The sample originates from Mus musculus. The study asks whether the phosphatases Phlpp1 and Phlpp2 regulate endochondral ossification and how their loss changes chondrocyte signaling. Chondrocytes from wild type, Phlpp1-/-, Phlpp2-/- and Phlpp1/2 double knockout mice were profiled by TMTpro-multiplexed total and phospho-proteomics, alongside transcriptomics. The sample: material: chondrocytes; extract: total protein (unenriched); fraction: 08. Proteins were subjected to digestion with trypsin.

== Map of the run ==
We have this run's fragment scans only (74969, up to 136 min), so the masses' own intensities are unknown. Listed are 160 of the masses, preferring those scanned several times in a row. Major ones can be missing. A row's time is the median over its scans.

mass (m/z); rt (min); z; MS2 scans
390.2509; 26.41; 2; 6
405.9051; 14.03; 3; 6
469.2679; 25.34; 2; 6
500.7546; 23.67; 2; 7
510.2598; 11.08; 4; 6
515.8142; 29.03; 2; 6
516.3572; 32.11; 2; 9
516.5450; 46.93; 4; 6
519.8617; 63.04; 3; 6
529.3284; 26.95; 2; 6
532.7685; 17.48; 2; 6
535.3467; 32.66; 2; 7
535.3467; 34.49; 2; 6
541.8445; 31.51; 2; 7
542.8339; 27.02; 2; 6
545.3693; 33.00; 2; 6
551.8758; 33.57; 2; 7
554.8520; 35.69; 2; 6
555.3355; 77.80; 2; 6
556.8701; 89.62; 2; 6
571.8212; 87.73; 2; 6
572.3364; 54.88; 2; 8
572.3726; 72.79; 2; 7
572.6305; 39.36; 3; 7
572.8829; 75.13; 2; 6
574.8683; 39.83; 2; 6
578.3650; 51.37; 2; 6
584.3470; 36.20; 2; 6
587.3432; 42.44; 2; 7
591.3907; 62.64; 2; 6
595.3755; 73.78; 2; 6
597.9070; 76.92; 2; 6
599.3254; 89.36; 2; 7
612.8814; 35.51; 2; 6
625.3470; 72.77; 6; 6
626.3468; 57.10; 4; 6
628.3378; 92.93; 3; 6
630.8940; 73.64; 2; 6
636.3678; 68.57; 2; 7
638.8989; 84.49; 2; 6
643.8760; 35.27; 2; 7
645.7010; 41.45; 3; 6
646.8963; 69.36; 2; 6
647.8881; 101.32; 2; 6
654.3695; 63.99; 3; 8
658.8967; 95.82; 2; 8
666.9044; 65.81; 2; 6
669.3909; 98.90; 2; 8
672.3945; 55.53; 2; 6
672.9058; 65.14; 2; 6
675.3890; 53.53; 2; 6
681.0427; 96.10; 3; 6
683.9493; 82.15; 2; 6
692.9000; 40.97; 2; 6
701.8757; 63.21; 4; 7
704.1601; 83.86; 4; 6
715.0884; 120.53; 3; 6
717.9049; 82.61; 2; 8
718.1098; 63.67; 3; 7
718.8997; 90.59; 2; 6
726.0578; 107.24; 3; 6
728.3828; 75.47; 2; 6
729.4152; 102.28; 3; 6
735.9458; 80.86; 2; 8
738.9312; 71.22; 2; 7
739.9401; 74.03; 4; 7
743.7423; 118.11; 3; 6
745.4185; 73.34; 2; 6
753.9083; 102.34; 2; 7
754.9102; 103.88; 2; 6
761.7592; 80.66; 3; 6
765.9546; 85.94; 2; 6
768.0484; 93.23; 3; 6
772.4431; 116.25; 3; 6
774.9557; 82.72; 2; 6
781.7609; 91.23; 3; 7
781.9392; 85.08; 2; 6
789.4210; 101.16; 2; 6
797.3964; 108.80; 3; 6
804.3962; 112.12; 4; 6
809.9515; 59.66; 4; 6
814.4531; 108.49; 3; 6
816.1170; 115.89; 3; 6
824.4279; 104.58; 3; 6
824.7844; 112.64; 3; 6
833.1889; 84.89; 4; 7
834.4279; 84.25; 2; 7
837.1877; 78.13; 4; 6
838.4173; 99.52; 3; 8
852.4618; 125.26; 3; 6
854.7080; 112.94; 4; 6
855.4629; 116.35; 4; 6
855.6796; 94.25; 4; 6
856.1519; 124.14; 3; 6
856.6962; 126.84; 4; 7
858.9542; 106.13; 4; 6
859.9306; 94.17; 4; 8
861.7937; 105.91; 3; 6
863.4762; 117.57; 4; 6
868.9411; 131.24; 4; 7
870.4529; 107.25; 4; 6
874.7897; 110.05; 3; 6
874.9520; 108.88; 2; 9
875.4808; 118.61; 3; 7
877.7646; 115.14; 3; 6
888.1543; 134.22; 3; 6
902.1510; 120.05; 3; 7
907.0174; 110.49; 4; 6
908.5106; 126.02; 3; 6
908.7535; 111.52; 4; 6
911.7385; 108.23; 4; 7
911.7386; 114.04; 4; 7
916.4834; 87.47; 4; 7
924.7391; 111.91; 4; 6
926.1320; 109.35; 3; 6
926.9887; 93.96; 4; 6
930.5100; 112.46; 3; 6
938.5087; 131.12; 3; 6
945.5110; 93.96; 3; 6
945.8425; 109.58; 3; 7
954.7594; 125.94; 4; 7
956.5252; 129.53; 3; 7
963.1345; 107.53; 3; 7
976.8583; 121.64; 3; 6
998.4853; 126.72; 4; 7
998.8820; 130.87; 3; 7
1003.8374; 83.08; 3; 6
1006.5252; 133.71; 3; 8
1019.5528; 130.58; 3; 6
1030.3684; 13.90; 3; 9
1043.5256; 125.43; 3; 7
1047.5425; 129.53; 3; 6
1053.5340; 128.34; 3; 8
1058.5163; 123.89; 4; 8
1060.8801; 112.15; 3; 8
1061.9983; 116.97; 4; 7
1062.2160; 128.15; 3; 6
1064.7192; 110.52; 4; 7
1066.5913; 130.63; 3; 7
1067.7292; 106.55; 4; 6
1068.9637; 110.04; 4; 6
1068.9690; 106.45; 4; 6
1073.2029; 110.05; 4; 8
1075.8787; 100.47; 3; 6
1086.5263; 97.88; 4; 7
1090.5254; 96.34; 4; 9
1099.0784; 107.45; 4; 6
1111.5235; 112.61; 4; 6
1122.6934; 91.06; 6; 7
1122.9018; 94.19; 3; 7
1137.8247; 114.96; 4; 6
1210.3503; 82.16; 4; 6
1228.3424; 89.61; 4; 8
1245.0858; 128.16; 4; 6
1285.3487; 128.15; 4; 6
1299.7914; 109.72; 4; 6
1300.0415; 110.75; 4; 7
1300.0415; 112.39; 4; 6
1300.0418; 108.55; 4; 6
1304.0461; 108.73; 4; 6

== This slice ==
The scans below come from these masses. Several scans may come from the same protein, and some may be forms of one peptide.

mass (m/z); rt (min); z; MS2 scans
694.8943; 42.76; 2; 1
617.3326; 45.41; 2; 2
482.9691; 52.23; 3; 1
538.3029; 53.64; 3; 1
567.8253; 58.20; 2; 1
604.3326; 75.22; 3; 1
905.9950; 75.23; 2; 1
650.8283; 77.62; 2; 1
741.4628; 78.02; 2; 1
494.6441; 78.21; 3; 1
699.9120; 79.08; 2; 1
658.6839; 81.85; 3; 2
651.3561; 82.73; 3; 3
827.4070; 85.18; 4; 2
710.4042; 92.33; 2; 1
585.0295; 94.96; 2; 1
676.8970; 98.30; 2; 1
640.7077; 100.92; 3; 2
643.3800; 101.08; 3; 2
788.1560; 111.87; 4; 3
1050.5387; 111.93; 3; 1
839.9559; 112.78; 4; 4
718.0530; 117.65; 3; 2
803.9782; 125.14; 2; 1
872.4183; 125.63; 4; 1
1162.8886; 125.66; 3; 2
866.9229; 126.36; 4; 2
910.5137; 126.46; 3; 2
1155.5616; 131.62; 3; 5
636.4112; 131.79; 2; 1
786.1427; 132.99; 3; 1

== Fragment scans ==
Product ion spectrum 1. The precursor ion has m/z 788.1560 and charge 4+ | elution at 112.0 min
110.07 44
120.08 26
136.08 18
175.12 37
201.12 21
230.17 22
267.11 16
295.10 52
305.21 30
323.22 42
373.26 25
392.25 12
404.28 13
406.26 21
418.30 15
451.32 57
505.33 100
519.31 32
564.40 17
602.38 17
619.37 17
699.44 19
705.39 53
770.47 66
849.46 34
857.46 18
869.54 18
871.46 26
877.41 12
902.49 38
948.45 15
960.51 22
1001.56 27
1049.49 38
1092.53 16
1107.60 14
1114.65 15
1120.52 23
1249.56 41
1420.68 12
Ion assignments:
* 110.07 = H immonium
* 120.08 = F immonium
* 175.12 = y1
* 305.21 = cleaved tag
* 392.25 = b1
* 505.33 = b2
* 619.37 = b3
* 849.46 = b5
* 857.46 = y7
* 1092.53 = y19-H2O(2+)
* 1107.60 = y9
Peptide call: [TMTpro]-SINTEVVAC[Carbamidomethyl]SVDSQFTHLAWINTPR
Match probability: 90%
Also possible: none close

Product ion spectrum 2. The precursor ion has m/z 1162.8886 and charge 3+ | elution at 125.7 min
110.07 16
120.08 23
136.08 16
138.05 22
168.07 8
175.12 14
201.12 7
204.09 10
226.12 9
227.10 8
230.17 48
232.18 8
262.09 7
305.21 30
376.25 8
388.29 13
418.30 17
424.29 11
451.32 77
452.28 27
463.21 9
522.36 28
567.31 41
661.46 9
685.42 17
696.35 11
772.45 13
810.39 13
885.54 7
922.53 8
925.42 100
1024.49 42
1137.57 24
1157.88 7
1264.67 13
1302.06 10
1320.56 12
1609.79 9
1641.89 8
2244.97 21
Ion assignments:
* 120.08 = F immonium
* 136.08 = Y immonium
* 201.12 = LS internal
* 262.09 = TC[Carbamidomethyl] internal
* 305.21 = cleaved tag
* 424.29 = a1
* 451.32 = y1
* 452.28 = b1
* 522.36 = y2
* 567.31 = b2
* 685.42 = y3
* 696.35 = b3
* 772.45 = y4
* 810.39 = b4
* 885.54 = y5
* 925.42 = b5
* 1024.49 = b6
* 1137.57 = b7
* 1264.67 = y8
* 1609.79 = y11
Peptide call: [TMTpro]-FDENDVITC[Carbamidomethyl]FANFETDEVELSYAK[TMTpro], carrying a sodium ion in place of a proton (+21.982 Da) at an undetermined site
Match probability: 90%
Also possible: none close

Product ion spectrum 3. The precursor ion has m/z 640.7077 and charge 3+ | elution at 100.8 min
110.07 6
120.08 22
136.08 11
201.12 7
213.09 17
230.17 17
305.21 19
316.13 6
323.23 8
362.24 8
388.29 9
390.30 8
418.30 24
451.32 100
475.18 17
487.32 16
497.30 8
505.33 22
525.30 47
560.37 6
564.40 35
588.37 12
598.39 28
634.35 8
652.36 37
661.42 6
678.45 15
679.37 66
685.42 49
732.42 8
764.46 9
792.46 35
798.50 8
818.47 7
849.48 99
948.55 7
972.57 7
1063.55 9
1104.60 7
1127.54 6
Ion assignments:
* 120.08 = F immonium
* 136.08 = Y immonium
* 201.12 = SL internal
* 305.21 = cleaved tag
* 362.24 = b1
* 451.32 = y1
* 497.30 = a2
* 525.30 = b2
* 598.39 = y2
* 679.37 = b4
* 685.42 = y3
* 764.46 = a5
* 792.46 = b5
* 798.50 = y4
* 849.48 = b6
* 948.55 = b7
* 972.57 = y6
* 1104.60 = b9-H2O
Peptide call: [TMTpro]-GYPGLGVSSLSFK[TMTpro]
Match probability: 99%
Also possible: none close

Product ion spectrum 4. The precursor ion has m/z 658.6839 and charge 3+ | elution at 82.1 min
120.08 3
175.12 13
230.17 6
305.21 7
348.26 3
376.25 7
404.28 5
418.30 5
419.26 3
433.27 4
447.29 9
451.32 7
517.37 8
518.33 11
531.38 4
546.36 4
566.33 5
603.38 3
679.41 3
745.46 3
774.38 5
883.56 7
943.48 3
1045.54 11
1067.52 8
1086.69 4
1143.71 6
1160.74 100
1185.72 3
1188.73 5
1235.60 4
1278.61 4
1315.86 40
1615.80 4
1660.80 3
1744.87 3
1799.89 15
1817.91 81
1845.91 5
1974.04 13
Ion assignments:
* 120.08 = F immonium
* 175.12 = y1
* 305.21 = cleaved tag
* 419.26 = b1
* 566.33 = b2
* 679.41 = b3
* 1045.54 = y10
* 1278.61 = y12-NH3
* 1974.04 = p
Peptide call: [TMTpro]-NFILDQTNVSAAAQR plus a sodium ion in place of a proton (+21.982 Da), site not determined
Match probability: 40%
Also possible: none close

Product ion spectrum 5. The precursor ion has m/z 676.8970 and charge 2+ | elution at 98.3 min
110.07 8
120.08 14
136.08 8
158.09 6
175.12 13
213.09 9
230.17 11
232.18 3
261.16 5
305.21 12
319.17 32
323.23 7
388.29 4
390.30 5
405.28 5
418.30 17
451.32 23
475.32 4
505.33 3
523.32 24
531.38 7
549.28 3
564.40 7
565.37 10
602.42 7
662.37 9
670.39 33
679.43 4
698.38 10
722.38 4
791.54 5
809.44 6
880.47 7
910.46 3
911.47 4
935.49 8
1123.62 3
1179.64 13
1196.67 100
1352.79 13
Ion assignments:
* 120.08 = F immonium
* 158.09 = y1-NH3
* 175.12 = y1
* 305.21 = cleaved tag
* 319.17 = y3
* 390.30 = a1
* 418.30 = b1
* 565.37 = b2
* 791.54 = b4
* 935.49 = y8
* 1352.79 = p
Peptide call: [TMTpro]-LFLLQDSGR
Match probability: 99%
Also possible: none close

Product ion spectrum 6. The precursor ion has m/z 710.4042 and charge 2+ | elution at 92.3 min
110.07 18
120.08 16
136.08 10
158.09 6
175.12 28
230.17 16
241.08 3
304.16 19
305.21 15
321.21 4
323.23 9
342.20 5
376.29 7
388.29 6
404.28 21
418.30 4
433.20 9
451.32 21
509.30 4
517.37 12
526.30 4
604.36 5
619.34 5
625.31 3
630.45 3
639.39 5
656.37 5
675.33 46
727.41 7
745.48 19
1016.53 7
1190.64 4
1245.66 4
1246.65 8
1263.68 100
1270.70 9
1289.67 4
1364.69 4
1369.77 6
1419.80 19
Ion assignments:
* 158.09 = y1-NH3
* 175.12 = y1
* 304.16 = y2
* 305.21 = cleaved tag
* 342.20 = ILD internal
* 376.29 = a1
* 404.28 = b1
* 433.20 = y3
* 517.37 = b2
* 630.45 = b3
* 675.33 = y5
* 745.48 = b4
* 1016.53 = y8
* 1419.80 = p
Peptide call: [TMTpro]-VILDLEEER
Match probability: 99%
Also possible: none close

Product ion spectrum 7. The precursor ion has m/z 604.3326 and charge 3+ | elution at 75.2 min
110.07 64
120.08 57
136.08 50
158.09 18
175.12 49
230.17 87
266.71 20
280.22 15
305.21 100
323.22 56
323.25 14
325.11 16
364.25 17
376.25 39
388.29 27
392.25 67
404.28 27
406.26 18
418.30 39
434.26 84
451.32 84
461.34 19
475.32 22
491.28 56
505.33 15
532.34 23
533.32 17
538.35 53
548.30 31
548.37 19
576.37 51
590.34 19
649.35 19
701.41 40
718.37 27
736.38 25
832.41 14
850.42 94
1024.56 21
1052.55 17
Ion assignments:
* 120.08 = F immonium
* 136.08 = Y immonium
* 305.21 = cleaved tag
* 406.26 = a1
* 434.26 = b1
* 451.32 = y1
* 538.35 = y2
* 548.30 = b2
* 649.35 = b3
* 701.41 = y3
* 718.37 = b4-H2O
* 736.38 = b4
* 832.41 = b5-H2O
* 850.42 = b5
Peptide call: [TMTpro]-ENTSNIFYSK[TMTpro]
Match probability: 99%
Also possible: none close

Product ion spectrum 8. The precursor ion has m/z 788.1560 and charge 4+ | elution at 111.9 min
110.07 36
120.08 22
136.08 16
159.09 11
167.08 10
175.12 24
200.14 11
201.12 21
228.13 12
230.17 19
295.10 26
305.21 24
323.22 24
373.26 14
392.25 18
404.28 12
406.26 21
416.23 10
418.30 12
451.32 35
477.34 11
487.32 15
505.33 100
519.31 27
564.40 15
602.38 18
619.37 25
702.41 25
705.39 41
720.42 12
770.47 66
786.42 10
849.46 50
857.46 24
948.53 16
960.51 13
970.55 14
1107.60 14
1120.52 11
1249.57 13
The same precursor as scan 1 and at about the same time. The peaks in common include that scan's b1, b2, b3, b5, y1, y7 and y9.
Ion assignments:
* 110.07 = H immonium
* 120.08 = F immonium
* 159.09 = W immonium
* 175.12 = y1
* 200.14 = IN-CO internal
* 228.13 = IN internal
* 305.21 = cleaved tag
* 392.25 = b1
* 477.34 = a2
* 487.32 = b2-H2O
* 505.33 = b2
* 619.37 = b3
* 702.41 = b4-H2O
* 720.42 = b4
* 786.42 = y6
* 849.46 = b5
* 857.46 = y7
* 948.53 = b6
* 970.55 = y8
* 1107.60 = y9
Peptide call: [TMTpro]-SINTEVVAC[Carbamidomethyl]SVDSQFTHLAWINTPR
Match probability: 90%
Also possible: none close

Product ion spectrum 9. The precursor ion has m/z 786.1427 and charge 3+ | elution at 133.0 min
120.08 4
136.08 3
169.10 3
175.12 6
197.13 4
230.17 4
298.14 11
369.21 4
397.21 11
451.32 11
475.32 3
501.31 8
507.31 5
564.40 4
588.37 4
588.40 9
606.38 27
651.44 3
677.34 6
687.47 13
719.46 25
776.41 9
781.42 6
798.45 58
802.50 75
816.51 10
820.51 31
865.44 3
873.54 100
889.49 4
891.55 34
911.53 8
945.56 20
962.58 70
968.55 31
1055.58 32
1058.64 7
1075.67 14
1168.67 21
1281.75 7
Ion assignments:
* 169.10 = PA internal
* 175.12 = y1
* 298.14 = PAE internal
* 397.21 = PAEV internal
* 501.31 = y4
* 507.31 = b2
* 588.37 = b3-H2O
* 606.38 = b3
* 719.46 = b4
* 781.42 = y7-NH3
* 798.45 = y7
* 802.50 = b5-H2O
* 820.51 = b5
* 873.54 = b6-H2O
* 891.55 = b6
* 911.53 = y8
* 962.58 = b7
* 968.55 = y9
* 1055.58 = y10
* 1075.67 = b8
* 1168.67 = y11
* 1281.75 = y12
Peptide call: [TMTpro]-TTVLTAALLLSGIPAEVINR
Match probability: 99%
Also possible: none close
Apparently also in the isolation window: [TMTpro]-VAIVEELVVGYETSLK[TMTpro] (3+, m/z 786.47): y1 451.32, b2 475.32, y2 564.40, b3 588.40, y3 651.44, b4 687.47, b5 816.51, b6 945.56, b7 1058.64

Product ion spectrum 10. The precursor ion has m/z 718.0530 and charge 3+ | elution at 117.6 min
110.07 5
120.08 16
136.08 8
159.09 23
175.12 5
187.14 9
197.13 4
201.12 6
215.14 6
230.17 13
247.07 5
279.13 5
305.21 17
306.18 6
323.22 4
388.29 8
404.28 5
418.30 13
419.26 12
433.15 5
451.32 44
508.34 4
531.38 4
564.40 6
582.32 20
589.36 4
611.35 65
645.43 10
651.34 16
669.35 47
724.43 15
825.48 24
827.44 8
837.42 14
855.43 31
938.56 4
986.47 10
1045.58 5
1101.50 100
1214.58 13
Ion assignments:
* 136.08 = Y immonium
* 159.09 = W immonium
* 187.14 = IT-CO internal
* 197.13 = IT-H2O internal
* 215.14 = IT internal
* 247.07 = MD internal
* 305.21 = cleaved tag
* 306.18 = y2(2+)
* 419.26 = b1
* 433.15 = WMD internal
* 451.32 = y1
* 582.32 = b2
* 611.35 = y2
* 651.34 = b3-H2O
* 669.35 = b3
* 724.43 = y3
* 825.48 = y4
* 827.44 = a4
* 837.42 = b4-H2O
* 855.43 = b4
* 938.56 = y5
* 986.47 = b5
* 1101.50 = b6
* 1214.58 = b7
Peptide call: [TMTpro]-NYSWMDIITIC[Carbamidomethyl]K[TMTpro]
Match probability: 99%
Also possible: none close

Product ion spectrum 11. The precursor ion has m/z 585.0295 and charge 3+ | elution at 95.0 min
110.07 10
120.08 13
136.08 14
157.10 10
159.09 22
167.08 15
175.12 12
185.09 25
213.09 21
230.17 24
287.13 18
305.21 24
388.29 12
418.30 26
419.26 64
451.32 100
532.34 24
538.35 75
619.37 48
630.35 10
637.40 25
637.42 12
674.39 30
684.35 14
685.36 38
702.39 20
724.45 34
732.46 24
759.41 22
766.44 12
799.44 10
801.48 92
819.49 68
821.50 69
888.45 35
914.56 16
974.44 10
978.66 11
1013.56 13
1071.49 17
Ion assignments:
* 157.10 = PS-CO internal
* 167.08 = PS-H2O internal
* 185.09 = PS internal
* 305.21 = cleaved tag
* 418.30 = b1
* 451.32 = y1
* 532.34 = b2
* 538.35 = y2
* 619.37 = b3
* 637.42 = y3
* 724.45 = y4
* 732.46 = b4
* 801.48 = b5-H2O
* 819.49 = b5
* 821.50 = y5
* 914.56 = b6-H2O
Peptide call: [TMTpro]-LNSLSIPSVSK[TMTpro]
Match probability: 99%
Also possible: none close

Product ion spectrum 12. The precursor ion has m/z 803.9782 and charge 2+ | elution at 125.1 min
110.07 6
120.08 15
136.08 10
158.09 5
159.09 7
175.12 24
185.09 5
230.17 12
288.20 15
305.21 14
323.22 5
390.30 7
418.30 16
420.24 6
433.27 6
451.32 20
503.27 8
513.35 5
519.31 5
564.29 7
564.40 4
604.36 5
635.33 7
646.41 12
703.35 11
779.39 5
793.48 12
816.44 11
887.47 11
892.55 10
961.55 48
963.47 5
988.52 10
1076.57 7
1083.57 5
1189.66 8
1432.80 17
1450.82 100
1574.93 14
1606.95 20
Ion assignments:
* 120.08 = F immonium
* 158.09 = y1-NH3
* 175.12 = y1
* 288.20 = y2
* 305.21 = cleaved tag
* 390.30 = a1
* 418.30 = b1
* 646.41 = b3
* 793.48 = b4
* 892.55 = b5
* 961.55 = y8
* 1076.57 = y9
* 1189.66 = y10
* 1606.95 = p
Peptide call: [TMTpro]-LLDFVLGQEIR
Match probability: 99%
Also possible: none close

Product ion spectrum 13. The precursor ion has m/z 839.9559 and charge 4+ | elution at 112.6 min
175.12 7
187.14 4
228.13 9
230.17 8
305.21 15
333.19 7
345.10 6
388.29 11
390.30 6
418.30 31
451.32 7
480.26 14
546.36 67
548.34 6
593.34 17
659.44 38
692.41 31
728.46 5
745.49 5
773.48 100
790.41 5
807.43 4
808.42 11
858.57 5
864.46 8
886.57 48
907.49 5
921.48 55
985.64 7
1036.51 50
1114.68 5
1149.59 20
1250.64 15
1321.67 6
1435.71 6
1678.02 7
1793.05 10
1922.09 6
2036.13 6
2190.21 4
Ion assignments:
* 175.12 = y1
* 228.13 = LN internal
* 305.21 = cleaved tag
* 333.19 = y3
* 345.10 = DGGD internal
* 390.30 = a1
* 418.30 = b1
* 480.26 = y4
* 546.36 = b2
* 548.34 = K[TMTpro]D internal
* 593.34 = y5
* 659.44 = b3
* 692.41 = y6
* 745.49 = a4
* 773.48 = b4
* 790.41 = y7-NH3
* 807.43 = y7
* 808.42 = EMK[TMTpro]D internal
* 858.57 = a5
* 864.46 = y8
* 886.57 = b5
* 921.48 = y9
* 985.64 = b6
* 1036.51 = y10
* 1114.68 = b7
* 1149.59 = y11
* 1250.64 = y12
* 1321.67 = y13
* 1435.71 = y14
* 1678.02 = b9
* 1793.05 = b10
* 1922.09 = b11
* 2036.13 = b12
* 2190.21 = b14-H2O
Peptide call: [TMTpro]-LQLNIVEMK[TMTpro]DENATLDGGDVLFTGR
Match probability: 99%
Also possible: none close

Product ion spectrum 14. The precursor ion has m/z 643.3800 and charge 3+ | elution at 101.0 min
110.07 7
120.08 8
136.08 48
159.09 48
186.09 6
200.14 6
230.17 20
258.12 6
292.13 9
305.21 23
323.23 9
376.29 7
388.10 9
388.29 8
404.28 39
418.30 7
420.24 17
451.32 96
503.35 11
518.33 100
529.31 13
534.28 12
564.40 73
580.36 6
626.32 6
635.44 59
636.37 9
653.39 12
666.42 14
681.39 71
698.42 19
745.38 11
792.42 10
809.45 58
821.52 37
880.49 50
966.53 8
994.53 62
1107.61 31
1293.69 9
Ion assignments:
* 136.08 = Y immonium
* 159.09 = W immonium
* 186.09 = AN internal
* 258.12 = WA internal
* 292.13 = YQ internal
* 305.21 = cleaved tag
* 376.29 = a1
* 404.28 = b1
* 451.32 = y1
* 518.33 = b2
* 564.40 = y2
* 635.44 = y3
* 653.39 = a3
* 681.39 = b3
* 792.42 = b4-NH3
* 809.45 = b4
* 821.52 = y4
* 880.49 = b5
* 966.53 = a6
* 994.53 = b6
* 1107.61 = b7
* 1293.69 = b8
Peptide call: [TMTpro]-VNYQANIWALK[TMTpro]
Match probability: 99%
Also possible: none close

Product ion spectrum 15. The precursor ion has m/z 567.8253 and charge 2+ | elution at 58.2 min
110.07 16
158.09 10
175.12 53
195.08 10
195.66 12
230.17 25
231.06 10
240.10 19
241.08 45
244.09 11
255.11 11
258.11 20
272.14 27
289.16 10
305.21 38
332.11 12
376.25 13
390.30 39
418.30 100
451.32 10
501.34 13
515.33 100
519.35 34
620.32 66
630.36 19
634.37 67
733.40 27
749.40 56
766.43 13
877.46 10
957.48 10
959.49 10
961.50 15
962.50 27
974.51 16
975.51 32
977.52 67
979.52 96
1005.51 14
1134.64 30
Ion assignments:
* 158.09 = y1-NH3
* 175.12 = y1
* 272.14 = y2-NH3
* 289.16 = y2
* 305.21 = cleaved tag
* 376.25 = b1
* 515.33 = y4
* 620.32 = b3
* 630.36 = y5
* 733.40 = b4
* 1134.64 = p
Peptide call: [TMTpro]-AEDLLNR
Match probability: 99%
Also possible: none close

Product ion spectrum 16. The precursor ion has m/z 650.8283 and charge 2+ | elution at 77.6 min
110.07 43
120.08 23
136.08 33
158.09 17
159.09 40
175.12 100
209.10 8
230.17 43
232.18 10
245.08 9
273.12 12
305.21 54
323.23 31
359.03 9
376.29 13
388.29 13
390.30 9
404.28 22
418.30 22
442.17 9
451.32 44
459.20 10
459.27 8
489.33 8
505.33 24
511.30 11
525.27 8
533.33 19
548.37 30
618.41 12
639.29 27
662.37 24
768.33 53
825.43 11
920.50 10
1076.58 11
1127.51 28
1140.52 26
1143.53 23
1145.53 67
Ion assignments:
* 136.08 = Y immonium
* 158.09 = y1-NH3
* 159.09 = W immonium
* 175.12 = y1
* 245.08 = DE internal
* 273.12 = y2-NH3
* 305.21 = cleaved tag
* 390.30 = a1
* 418.30 = b1
* 459.20 = y3-NH3
* 505.33 = a2
* 533.33 = b2
* 639.29 = y4
* 662.37 = b3
* 768.33 = y5
* 825.43 = b4
Peptide call: [TMTpro]-LDEYWDR
Match probability: 99%
Also possible: none close

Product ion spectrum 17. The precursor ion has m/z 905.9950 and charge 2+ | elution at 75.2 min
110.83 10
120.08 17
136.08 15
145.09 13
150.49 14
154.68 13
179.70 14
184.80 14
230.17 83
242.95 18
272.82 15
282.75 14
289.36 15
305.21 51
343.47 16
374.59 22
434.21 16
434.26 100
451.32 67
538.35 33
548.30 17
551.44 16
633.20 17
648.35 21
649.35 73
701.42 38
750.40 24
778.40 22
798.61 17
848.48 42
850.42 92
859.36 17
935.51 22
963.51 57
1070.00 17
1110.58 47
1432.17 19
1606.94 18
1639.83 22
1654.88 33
The same neutral mass as scan 7, at another charge and at about the same time. The peaks in common include scan 7's b1, b2, b3, b5, y1, y2 and y3.
Ion assignments:
* 120.08 = F immonium
* 136.08 = Y immonium
* 305.21 = cleaved tag
* 434.26 = b1
* 451.32 = y1
* 538.35 = y2
* 548.30 = b2
* 649.35 = b3
* 701.42 = y3
* 848.48 = y4
* 850.42 = b5
* 935.51 = a6
* 963.51 = b6
* 1110.58 = b7
Peptide call: [TMTpro]-ENTSNIFYSK[TMTpro]
Match probability: 99%
Also possible: none close

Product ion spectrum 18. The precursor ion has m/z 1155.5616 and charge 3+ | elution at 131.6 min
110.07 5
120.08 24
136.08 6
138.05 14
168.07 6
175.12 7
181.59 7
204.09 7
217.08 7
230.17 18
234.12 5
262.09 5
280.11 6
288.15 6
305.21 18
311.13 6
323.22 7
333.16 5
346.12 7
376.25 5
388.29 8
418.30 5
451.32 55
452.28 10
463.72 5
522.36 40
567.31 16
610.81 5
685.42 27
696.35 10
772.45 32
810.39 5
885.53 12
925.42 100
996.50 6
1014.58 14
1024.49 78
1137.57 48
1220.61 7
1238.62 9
Relative to scan 2, this peptide measures about 21.98 Da lighter. The peaks in common include that scan's b5, b6, b7, y1, y2, y3, y4 and y5.
Ion assignments:
* 120.08 = F immonium
* 136.08 = Y immonium
* 217.08 = TD internal
* 262.09 = TC[Carbamidomethyl] internal
* 305.21 = cleaved tag
* 333.16 = FAN internal
* 346.12 = ETD internal
* 451.32 = y1
* 452.28 = b1
* 522.36 = y2
* 567.31 = b2
* 685.42 = y3
* 696.35 = b3
* 772.45 = y4
* 810.39 = b4
* 885.53 = y5
* 925.42 = b5
* 996.50 = a6
* 1014.58 = y6
* 1024.49 = b6
* 1137.57 = b7
* 1220.61 = b8-H2O
* 1238.62 = b8
Peptide call: [TMTpro]-FDENDVITC[Carbamidomethyl]FANFETDEVELSYAK[TMTpro]
Match probability: 99%
Also possible: none close

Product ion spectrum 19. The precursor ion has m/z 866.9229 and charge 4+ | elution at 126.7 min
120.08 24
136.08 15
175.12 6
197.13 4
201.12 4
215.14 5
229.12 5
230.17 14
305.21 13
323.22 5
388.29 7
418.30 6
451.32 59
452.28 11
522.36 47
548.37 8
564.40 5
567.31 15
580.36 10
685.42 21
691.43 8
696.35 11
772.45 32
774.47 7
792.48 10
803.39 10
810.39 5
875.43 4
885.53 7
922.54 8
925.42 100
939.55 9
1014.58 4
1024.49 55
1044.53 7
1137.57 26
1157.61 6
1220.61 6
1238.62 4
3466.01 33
The same neutral mass as scan 18, at another charge, but 5 min earlier. The peaks in common include scan 18's b7, b8, y1, y2, y3, y4, y5 and y6.
Ion assignments:
* 120.08 = F immonium
* 136.08 = Y immonium
* 197.13 = IT-H2O internal
* 201.12 = LS internal
* 215.14 = IT internal
* 229.12 = EV internal
* 305.21 = cleaved tag
* 451.32 = y1
* 452.28 = b1
* 522.36 = y2
* 567.31 = b2
* 685.42 = y3
* 696.35 = b3
* 772.45 = y4
* 810.39 = b4
* 885.53 = y5
* 925.42 = b5
* 1014.58 = y6
* 1024.49 = b6
* 1137.57 = b7
* 1220.61 = b8-H2O
* 1238.62 = b8
Peptide call: [TMTpro]-FDENDVITC[Carbamidomethyl]FANFETDEVELSYAK[TMTpro]
Match probability: 99%
Also possible: none close
Apparently also in the isolation window: [TMTpro]-ISSVTFLSDSVLAVAGDEEVVR (3+, m/z 866.47): y1 175.12, b4 691.43, b5 792.48, y7 803.39, b6 939.55, y10 1044.53, y11 1157.61

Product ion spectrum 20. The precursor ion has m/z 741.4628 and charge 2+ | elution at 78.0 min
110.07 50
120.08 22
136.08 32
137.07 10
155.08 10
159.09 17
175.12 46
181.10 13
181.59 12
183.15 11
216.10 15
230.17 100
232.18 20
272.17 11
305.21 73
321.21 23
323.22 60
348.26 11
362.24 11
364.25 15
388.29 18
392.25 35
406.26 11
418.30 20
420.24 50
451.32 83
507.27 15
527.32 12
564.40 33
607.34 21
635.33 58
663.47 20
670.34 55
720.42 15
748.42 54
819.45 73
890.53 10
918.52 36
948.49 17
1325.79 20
Ion assignments:
* 305.21 = cleaved tag
* 392.25 = a1
* 420.24 = b1
* 451.32 = y1
* 507.27 = b2
* 564.40 = y2
* 607.34 = a3
* 635.33 = b3
* 663.47 = y3
* 720.42 = a4
* 748.42 = b4
* 819.45 = b5
* 890.53 = a6
* 918.52 = b6
Peptide call: [TMTpro]-DSQLAVLK[TMTpro]
Match probability: 99%
Also possible: none close

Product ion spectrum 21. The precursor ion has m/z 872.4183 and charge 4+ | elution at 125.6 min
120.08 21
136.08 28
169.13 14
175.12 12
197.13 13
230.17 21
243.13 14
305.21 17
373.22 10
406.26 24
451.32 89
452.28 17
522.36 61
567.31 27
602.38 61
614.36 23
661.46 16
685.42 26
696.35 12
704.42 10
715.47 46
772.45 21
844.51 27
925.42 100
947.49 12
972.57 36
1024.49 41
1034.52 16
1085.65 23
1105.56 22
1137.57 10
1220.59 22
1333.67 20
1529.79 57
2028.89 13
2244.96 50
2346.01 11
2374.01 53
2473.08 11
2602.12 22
The same neutral mass as scan 2, in a different charge state and at about the same time. A modification may sit on another residue here, which would move the fragments between the two sites. Recurring here: that scan's b3, b5, b6, b7, y1, y2, y3 and y4.
Ion assignments:
* 120.08 = F immonium
* 136.08 = Y immonium
* 243.13 = EL internal
* 305.21 = cleaved tag
* 451.32 = y1
* 452.28 = b1
* 522.36 = y2
* 567.31 = b2
* 685.42 = y3
* 696.35 = b3
* 772.45 = y4
* 925.42 = b5
* 1024.49 = b6
* 1137.57 = b7
* 2028.89 = b14
* 2244.96 = b16
* 2346.01 = a17
* 2374.01 = b17
* 2473.08 = b18
* 2602.12 = b19
Peptide call: [TMTpro]-FDENDVITC[Carbamidomethyl]FANFETDEVELSYAK[TMTpro] + a sodium ion in place of a proton (+21.982 Da) (site open)
Match probability: 90%
Also possible: none close

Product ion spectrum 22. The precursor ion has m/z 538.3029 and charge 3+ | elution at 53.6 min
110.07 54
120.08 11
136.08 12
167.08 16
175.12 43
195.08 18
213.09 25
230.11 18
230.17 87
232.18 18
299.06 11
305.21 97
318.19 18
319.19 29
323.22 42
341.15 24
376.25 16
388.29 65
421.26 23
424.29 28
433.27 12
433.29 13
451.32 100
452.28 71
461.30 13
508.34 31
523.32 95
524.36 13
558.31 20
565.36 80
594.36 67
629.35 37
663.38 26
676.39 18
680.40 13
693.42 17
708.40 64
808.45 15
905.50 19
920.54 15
Ion assignments:
* 120.08 = F immonium
* 213.09 = PN[Deamidated] internal
* 305.21 = cleaved tag
* 341.15 = PN[Deamidated]Q internal
* 424.29 = a1
* 451.32 = y1
* 452.28 = b1
* 523.32 = b2
* 565.36 = y2
* 594.36 = b3
* 676.39 = y3-NH3
* 680.40 = a4
* 693.42 = y3
* 708.40 = b4
* 808.45 = y4
* 905.50 = y5
Peptide call: [TMTpro]-FAANPN[Deamidated]QNK[TMTpro]
Match probability: 99%
Also possible: none close

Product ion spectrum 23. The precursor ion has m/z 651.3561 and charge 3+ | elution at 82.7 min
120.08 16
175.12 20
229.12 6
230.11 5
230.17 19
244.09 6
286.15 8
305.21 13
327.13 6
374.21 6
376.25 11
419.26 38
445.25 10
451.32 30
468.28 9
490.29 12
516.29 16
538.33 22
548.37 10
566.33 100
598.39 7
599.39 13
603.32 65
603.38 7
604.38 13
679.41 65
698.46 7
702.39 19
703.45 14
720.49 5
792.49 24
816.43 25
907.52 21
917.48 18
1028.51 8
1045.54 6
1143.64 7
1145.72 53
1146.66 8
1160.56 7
Ion assignments:
* 120.08 = F immonium
* 175.12 = y1
* 229.12 = LD internal
* 230.11 = QT internal
* 244.09 = DQ internal
* 286.15 = y2-NH3
* 305.21 = cleaved tag
* 374.21 = y3
* 419.26 = b1
* 445.25 = y4
* 516.29 = y5
* 538.33 = a2
* 566.33 = b2
* 603.32 = y6
* 679.41 = b3
* 702.39 = y7
* 792.49 = b4
* 816.43 = y8
* 907.52 = b5
* 917.48 = y9
* 1028.51 = y10-NH3
* 1045.54 = y10
* 1160.56 = y11
Peptide call: [TMTpro]-NFILDQTNVSAAAQR
Match probability: 99%
Also possible: none close

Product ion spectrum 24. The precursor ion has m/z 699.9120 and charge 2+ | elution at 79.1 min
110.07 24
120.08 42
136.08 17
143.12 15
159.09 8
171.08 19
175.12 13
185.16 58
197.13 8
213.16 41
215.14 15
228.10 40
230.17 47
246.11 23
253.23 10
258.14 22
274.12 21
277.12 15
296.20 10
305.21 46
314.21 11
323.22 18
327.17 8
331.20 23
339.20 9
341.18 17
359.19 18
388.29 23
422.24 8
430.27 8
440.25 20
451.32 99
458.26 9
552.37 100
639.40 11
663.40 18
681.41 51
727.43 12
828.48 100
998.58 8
Ion assignments:
* 120.08 = F immonium
* 185.16 = a2
* 197.13 = LT-H2O internal
* 213.16 = b2
* 215.14 = LT internal
* 228.10 = TSG-H2O internal
* 246.11 = TSG internal
* 258.14 = SGI internal
* 277.12 = FE internal
* 296.20 = b3-H2O
* 305.21 = cleaved tag
* 314.21 = b3
* 359.19 = LTSG internal
* 430.27 = a5
* 440.25 = b5-H2O
* 451.32 = y1
* 458.26 = b5
* 552.37 = y2
* 663.40 = y3-H2O
* 681.41 = y3
* 828.48 = y4
* 998.58 = y6
Peptide call: VLTSGIFETK[TMTpro]
Match probability: 99%
Also possible: none close

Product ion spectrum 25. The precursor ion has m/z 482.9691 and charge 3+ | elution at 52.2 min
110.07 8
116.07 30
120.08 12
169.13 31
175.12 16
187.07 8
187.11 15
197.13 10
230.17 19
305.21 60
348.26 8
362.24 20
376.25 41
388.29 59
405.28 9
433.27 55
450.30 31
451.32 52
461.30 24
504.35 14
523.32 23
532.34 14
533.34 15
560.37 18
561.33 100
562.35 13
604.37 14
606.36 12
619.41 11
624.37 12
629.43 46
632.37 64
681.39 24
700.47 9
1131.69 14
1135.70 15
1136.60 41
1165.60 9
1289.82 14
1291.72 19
Ion assignments:
* 116.07 = y1
* 187.11 = y2
* 305.21 = cleaved tag
* 362.24 = b1
* 405.28 = a2
* 433.27 = b2
* 533.34 = a3
* 561.33 = b3
* 604.37 = a4
* 619.41 = y3
* 629.43 = PVK[TMTpro] internal
* 632.37 = b4
* 700.47 = y4-H2O
Peptide call: [TMTpro]-GAQAPVK[TMTpro]AP
Match probability: 99%
Also possible: none close

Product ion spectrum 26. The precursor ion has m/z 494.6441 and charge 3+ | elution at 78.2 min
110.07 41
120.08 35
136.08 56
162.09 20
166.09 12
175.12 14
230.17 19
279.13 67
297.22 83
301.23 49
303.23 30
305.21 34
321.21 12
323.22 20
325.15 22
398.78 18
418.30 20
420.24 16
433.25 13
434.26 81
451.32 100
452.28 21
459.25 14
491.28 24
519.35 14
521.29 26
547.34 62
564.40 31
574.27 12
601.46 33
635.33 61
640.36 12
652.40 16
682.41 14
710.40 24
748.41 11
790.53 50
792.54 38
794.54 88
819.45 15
Same neutral mass as scan 20, in a different charge state and at about the same time. Recurring here: that scan's b1, b3, b4, b5, y1 and y2.
Ion assignments:
* 305.21 = cleaved tag
* 420.24 = b1
* 451.32 = y1
* 564.40 = y2
* 635.33 = b3
* 748.41 = b4
* 819.45 = b5
Peptide call: [TMTpro]-DSQLAVLK[TMTpro]
Match probability: 95%
Also possible: none close

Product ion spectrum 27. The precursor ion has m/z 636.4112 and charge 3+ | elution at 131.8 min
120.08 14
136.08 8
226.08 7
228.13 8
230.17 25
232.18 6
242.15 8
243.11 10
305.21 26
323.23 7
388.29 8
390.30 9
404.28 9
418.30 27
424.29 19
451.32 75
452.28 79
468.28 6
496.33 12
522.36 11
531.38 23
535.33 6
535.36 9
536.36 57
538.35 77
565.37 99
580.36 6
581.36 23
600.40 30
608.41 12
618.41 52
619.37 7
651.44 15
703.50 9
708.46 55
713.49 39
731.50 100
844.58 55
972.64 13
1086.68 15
Ion assignments:
* 228.13 = NL internal
* 242.15 = LQ internal
* 243.11 = QN internal
* 305.21 = cleaved tag
* 390.30 = a1
* 418.30 = b1
* 451.32 = y1
* 531.38 = b2
* 538.35 = y2
* 580.36 = y8-NH3(2+)
* 600.40 = b3-H2O
* 618.41 = b3
* 651.44 = y3
* 703.50 = a4
* 708.46 = y4
* 713.49 = b4-H2O
* 731.50 = b4
* 844.58 = b5
* 972.64 = b6
* 1086.68 = b7
Peptide call: [TMTpro]-ILSLLQNLGISK[TMTpro]
Match probability: 99%
Also possible: none close

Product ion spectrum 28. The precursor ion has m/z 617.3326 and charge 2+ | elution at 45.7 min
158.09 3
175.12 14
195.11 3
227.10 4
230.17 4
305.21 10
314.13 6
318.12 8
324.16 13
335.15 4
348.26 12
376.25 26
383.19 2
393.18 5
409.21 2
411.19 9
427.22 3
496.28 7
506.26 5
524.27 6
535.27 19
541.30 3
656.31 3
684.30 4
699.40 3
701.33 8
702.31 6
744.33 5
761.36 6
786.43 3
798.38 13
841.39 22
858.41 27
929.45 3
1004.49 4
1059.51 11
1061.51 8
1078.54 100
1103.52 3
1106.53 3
Ion assignments:
* 158.09 = y1-NH3
* 175.12 = y1
* 305.21 = cleaved tag
* 314.13 = PES internal
* 318.12 = y2-NH3
* 324.16 = PPE internal
* 335.15 = y2
* 348.26 = a1
* 376.25 = b1
* 411.19 = PPES internal
* 427.22 = PESL internal
* 524.27 = PPESL internal
* 535.27 = y4
* 684.30 = PPESLC[Carbamidomethyl] internal
* 699.40 = b4
* 744.33 = y6-NH3
* 761.36 = y6
* 786.43 = b5
* 841.39 = y7-NH3
* 858.41 = y7
Peptide call: [TMTpro]-APPESLC[Carbamidomethyl]R
Match probability: 99%
Also possible: none close

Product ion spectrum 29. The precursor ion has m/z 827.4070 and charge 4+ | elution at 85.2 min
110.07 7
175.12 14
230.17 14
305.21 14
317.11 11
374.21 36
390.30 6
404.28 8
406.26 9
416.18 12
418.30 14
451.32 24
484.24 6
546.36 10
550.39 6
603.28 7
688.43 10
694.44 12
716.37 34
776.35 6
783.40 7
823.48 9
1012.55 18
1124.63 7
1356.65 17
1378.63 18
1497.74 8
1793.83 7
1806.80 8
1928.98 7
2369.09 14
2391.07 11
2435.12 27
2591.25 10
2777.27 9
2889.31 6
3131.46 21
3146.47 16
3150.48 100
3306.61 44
Ion assignments:
* 175.12 = y1
* 305.21 = cleaved tag
* 374.21 = y4
* 390.30 = a1
* 418.30 = b1
* 546.36 = b2
* 603.28 = y7
* 688.43 = b4
* 716.37 = y8
* 1356.65 = y15
* 1806.80 = y19
* 2391.07 = y25
* 2591.25 = b23
* 2889.31 = y30
* 3306.61 = p
Peptide call: [TMTpro]-LQAALDNEAGGRPAMEPGNGSLDLGGDAAGR plus a sodium ion in place of a proton (+21.982 Da), site not determined
Match probability: 40%
Also possible: none close

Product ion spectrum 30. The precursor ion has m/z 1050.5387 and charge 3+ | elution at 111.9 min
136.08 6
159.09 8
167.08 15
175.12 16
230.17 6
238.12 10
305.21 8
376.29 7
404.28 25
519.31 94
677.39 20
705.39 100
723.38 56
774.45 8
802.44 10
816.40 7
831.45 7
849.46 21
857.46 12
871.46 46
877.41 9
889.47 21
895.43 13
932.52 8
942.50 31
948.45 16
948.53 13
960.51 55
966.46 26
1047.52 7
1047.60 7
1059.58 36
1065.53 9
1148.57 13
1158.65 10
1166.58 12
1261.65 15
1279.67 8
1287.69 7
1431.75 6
Same neutral mass as scan 1, in a different charge state and at about the same time. The peaks in common include that scan's b5, y1 and y7.
Ion assignments:
* 159.09 = W immonium
* 175.12 = y1
* 305.21 = cleaved tag
* 831.45 = b5-H2O
* 849.46 = b5
* 857.46 = y7
* 948.53 = b6
* 1047.60 = b7
Peptide call: [TMTpro]-SINTEVVAC[Carbamidomethyl]SVDSQFTHLAWINTPR
Match probability: 60%
Also possible: none close

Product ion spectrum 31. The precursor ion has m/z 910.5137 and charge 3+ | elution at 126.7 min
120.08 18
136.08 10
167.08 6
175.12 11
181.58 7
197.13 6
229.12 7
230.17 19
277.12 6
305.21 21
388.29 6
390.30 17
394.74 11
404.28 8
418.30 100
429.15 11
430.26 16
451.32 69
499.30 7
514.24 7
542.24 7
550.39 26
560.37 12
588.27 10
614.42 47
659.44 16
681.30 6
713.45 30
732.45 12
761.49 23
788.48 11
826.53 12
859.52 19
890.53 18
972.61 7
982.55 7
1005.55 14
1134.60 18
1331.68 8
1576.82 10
Ion assignments:
* 120.08 = F immonium
* 136.08 = Y immonium
* 197.13 = PV internal
* 229.12 = DI internal
* 277.12 = FE internal
* 305.21 = cleaved tag
* 390.30 = a1
* 418.30 = b1
* 451.32 = y1
* 550.39 = y2
* 588.27 = PVFED internal
* 614.42 = b3
* 713.45 = y3
* 761.49 = b4
* 826.53 = y4
* 890.53 = b5
* 1005.55 = b6
* 1134.60 = b7
* 1331.68 = b9-H2O
* 1576.82 = b11
Peptide call: [TMTpro]-IPVFEDEQSNIVDILYVK[TMTpro]
Match probability: 99%
Also possible: none close

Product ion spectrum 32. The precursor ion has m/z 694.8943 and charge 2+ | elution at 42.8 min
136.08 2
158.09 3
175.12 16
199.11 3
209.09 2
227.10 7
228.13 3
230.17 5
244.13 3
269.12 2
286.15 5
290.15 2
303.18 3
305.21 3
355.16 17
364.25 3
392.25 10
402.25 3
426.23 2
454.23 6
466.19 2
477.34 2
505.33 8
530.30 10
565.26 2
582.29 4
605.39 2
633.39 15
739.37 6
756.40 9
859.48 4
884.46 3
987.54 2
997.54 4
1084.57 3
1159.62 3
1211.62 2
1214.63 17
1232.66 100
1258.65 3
Ion assignments:
* 158.09 = y1-NH3
* 175.12 = y1
* 286.15 = y2-NH3
* 303.18 = y2
* 305.21 = cleaved tag
* 355.16 = QPE internal
* 364.25 = a1
* 392.25 = b1
* 402.25 = y3
* 454.23 = PEQV internal
* 477.34 = a2
* 505.33 = b2
* 530.30 = y4
* 582.29 = PEQVQ internal
* 605.39 = a3
* 633.39 = b3
* 739.37 = y6-NH3
* 756.40 = y6
* 859.48 = b5
* 884.46 = y7
* 987.54 = b6
* 997.54 = y8
Peptide call: [TMTpro]-SIQPEQVQR
Match probability: 99%
Also possible: none close

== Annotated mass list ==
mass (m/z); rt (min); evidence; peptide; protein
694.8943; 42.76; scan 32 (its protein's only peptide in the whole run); [TMTpro]-SIQPEQVQR; Slc30a9 (rests on one peptide)
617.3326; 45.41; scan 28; [TMTpro]-APPESLC[Carbamidomethyl]R; Ddah1
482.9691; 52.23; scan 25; [TMTpro]-GAQAPVK[TMTpro]AP; Rpl29
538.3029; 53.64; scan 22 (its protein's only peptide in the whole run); [TMTpro]-FAANPN[Deamidated]QNK[TMTpro]; Elavl1 (rests on one peptide)
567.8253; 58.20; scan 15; [TMTpro]-AEDLLNR; Golga5
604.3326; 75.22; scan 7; [TMTpro]-ENTSNIFYSK[TMTpro]; Golga5
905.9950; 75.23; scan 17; [TMTpro]-ENTSNIFYSK[TMTpro]; Golga5
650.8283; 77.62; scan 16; [TMTpro]-LDEYWDR; Wdr6
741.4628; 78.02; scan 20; [TMTpro]-DSQLAVLK[TMTpro]; Golga5
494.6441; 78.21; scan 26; [TMTpro]-DSQLAVLK[TMTpro]; Golga5
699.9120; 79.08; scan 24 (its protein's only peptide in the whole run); VLTSGIFETK[TMTpro]; Gnas (rests on one peptide)
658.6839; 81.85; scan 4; [TMTpro]-NFILDQTNVSAAAQR + a sodium ion in place of a proton (+21.982 Da) (site open) (only a guess); Hnrnpu, if the peptide is right
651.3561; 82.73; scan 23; [TMTpro]-NFILDQTNVSAAAQR; Hnrnpu
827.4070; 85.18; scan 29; [TMTpro]-LQAALDNEAGGRPAMEPGNGSLDLGGDAAGR, carrying a sodium ion in place of a proton (+21.982 Da) at an undetermined site (only a guess); Hnrnpu, if the peptide is right
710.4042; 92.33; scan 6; [TMTpro]-VILDLEEER; Cttnbp2nl
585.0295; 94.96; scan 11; [TMTpro]-LNSLSIPSVSK[TMTpro]; Camlg
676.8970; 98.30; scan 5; [TMTpro]-LFLLQDSGR; Wdr6
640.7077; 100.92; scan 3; [TMTpro]-GYPGLGVSSLSFK[TMTpro]; Wdr6
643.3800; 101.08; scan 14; [TMTpro]-VNYQANIWALK[TMTpro]; Mtap
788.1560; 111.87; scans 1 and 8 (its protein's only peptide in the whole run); [TMTpro]-SINTEVVAC[Carbamidomethyl]SVDSQFTHLAWINTPR; Prdx4 (rests on one peptide)
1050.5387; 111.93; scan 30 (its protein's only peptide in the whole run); [TMTpro]-SINTEVVAC[Carbamidomethyl]SVDSQFTHLAWINTPR (uncertain); Prdx4, if the peptide is right (rests on one peptide)
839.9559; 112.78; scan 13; [TMTpro]-LQLNIVEMK[TMTpro]DENATLDGGDVLFTGR; Ddah1
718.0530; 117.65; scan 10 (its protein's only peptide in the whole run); [TMTpro]-NYSWMDIITIC[Carbamidomethyl]K[TMTpro]; Adi1 (rests on one peptide)
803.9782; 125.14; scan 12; [TMTpro]-LLDFVLGQEIR; Cnnm4
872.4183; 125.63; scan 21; [TMTpro]-FDENDVITC[Carbamidomethyl]FANFETDEVELSYAK[TMTpro], carrying a sodium ion in place of a proton (+21.982 Da) at an undetermined site; Hnrnpu
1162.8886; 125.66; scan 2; [TMTpro]-FDENDVITC[Carbamidomethyl]FANFETDEVELSYAK[TMTpro] plus a sodium ion in place of a proton (+21.982 Da), site not determined; Hnrnpu
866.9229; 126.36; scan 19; [TMTpro]-FDENDVITC[Carbamidomethyl]FANFETDEVELSYAK[TMTpro]; Hnrnpu
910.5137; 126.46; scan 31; [TMTpro]-IPVFEDEQSNIVDILYVK[TMTpro]; Cnnm4
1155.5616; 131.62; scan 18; [TMTpro]-FDENDVITC[Carbamidomethyl]FANFETDEVELSYAK[TMTpro]; Hnrnpu
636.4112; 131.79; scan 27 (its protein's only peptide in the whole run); [TMTpro]-ILSLLQNLGISK[TMTpro]; Galns (rests on one peptide)
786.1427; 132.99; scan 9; [TMTpro]-TTVLTAALLLSGIPAEVINR; Camlg

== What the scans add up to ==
- Scans 2, 18, 19, 21 and 23: 2 peptides of Heterogeneous nuclear ribonucleoprotein U (Hnrnpu, Q8VEK3). These scans cover residues 376-399 and 552-566 of its 800 residues. Scans 4 and 29 may belong here too.
- Scans 3, 5 and 16: 3 peptides of tRNA (34-2'-O)-methyltransferase regulator WDR6 (Wdr6, Q99ME2). These scans cover residues 331-343, 840-846 and 894-902 of its 1125 residues.
- Scans 7, 15, 17, 20 and 26: 3 peptides of Golgin subfamily A member 5 (Golga5, Q9QYE6). These scans cover residues 11-17, 29-38 and 296-303 of its 729 residues.
- Scans 9 and 11: 2 peptides of Guided entry of tail-anchored proteins factor CAMLG (Camlg, P49070). These scans cover residues 71-81 and 238-257 of its 294 residues.
- Scans 12 and 31: 2 peptides of Metal transporter CNNM4 (Cnnm4, Q69ZF7). These scans cover residues 320-330 and 405-422 of its 771 residues.
- Scans 13 and 28: 2 peptides of N(G),N(G)-dimethylarginine dimethylaminohydrolase 1 (Ddah1, Q9CWS0). These scans cover residues 20-27 and 112-136 of its 285 residues.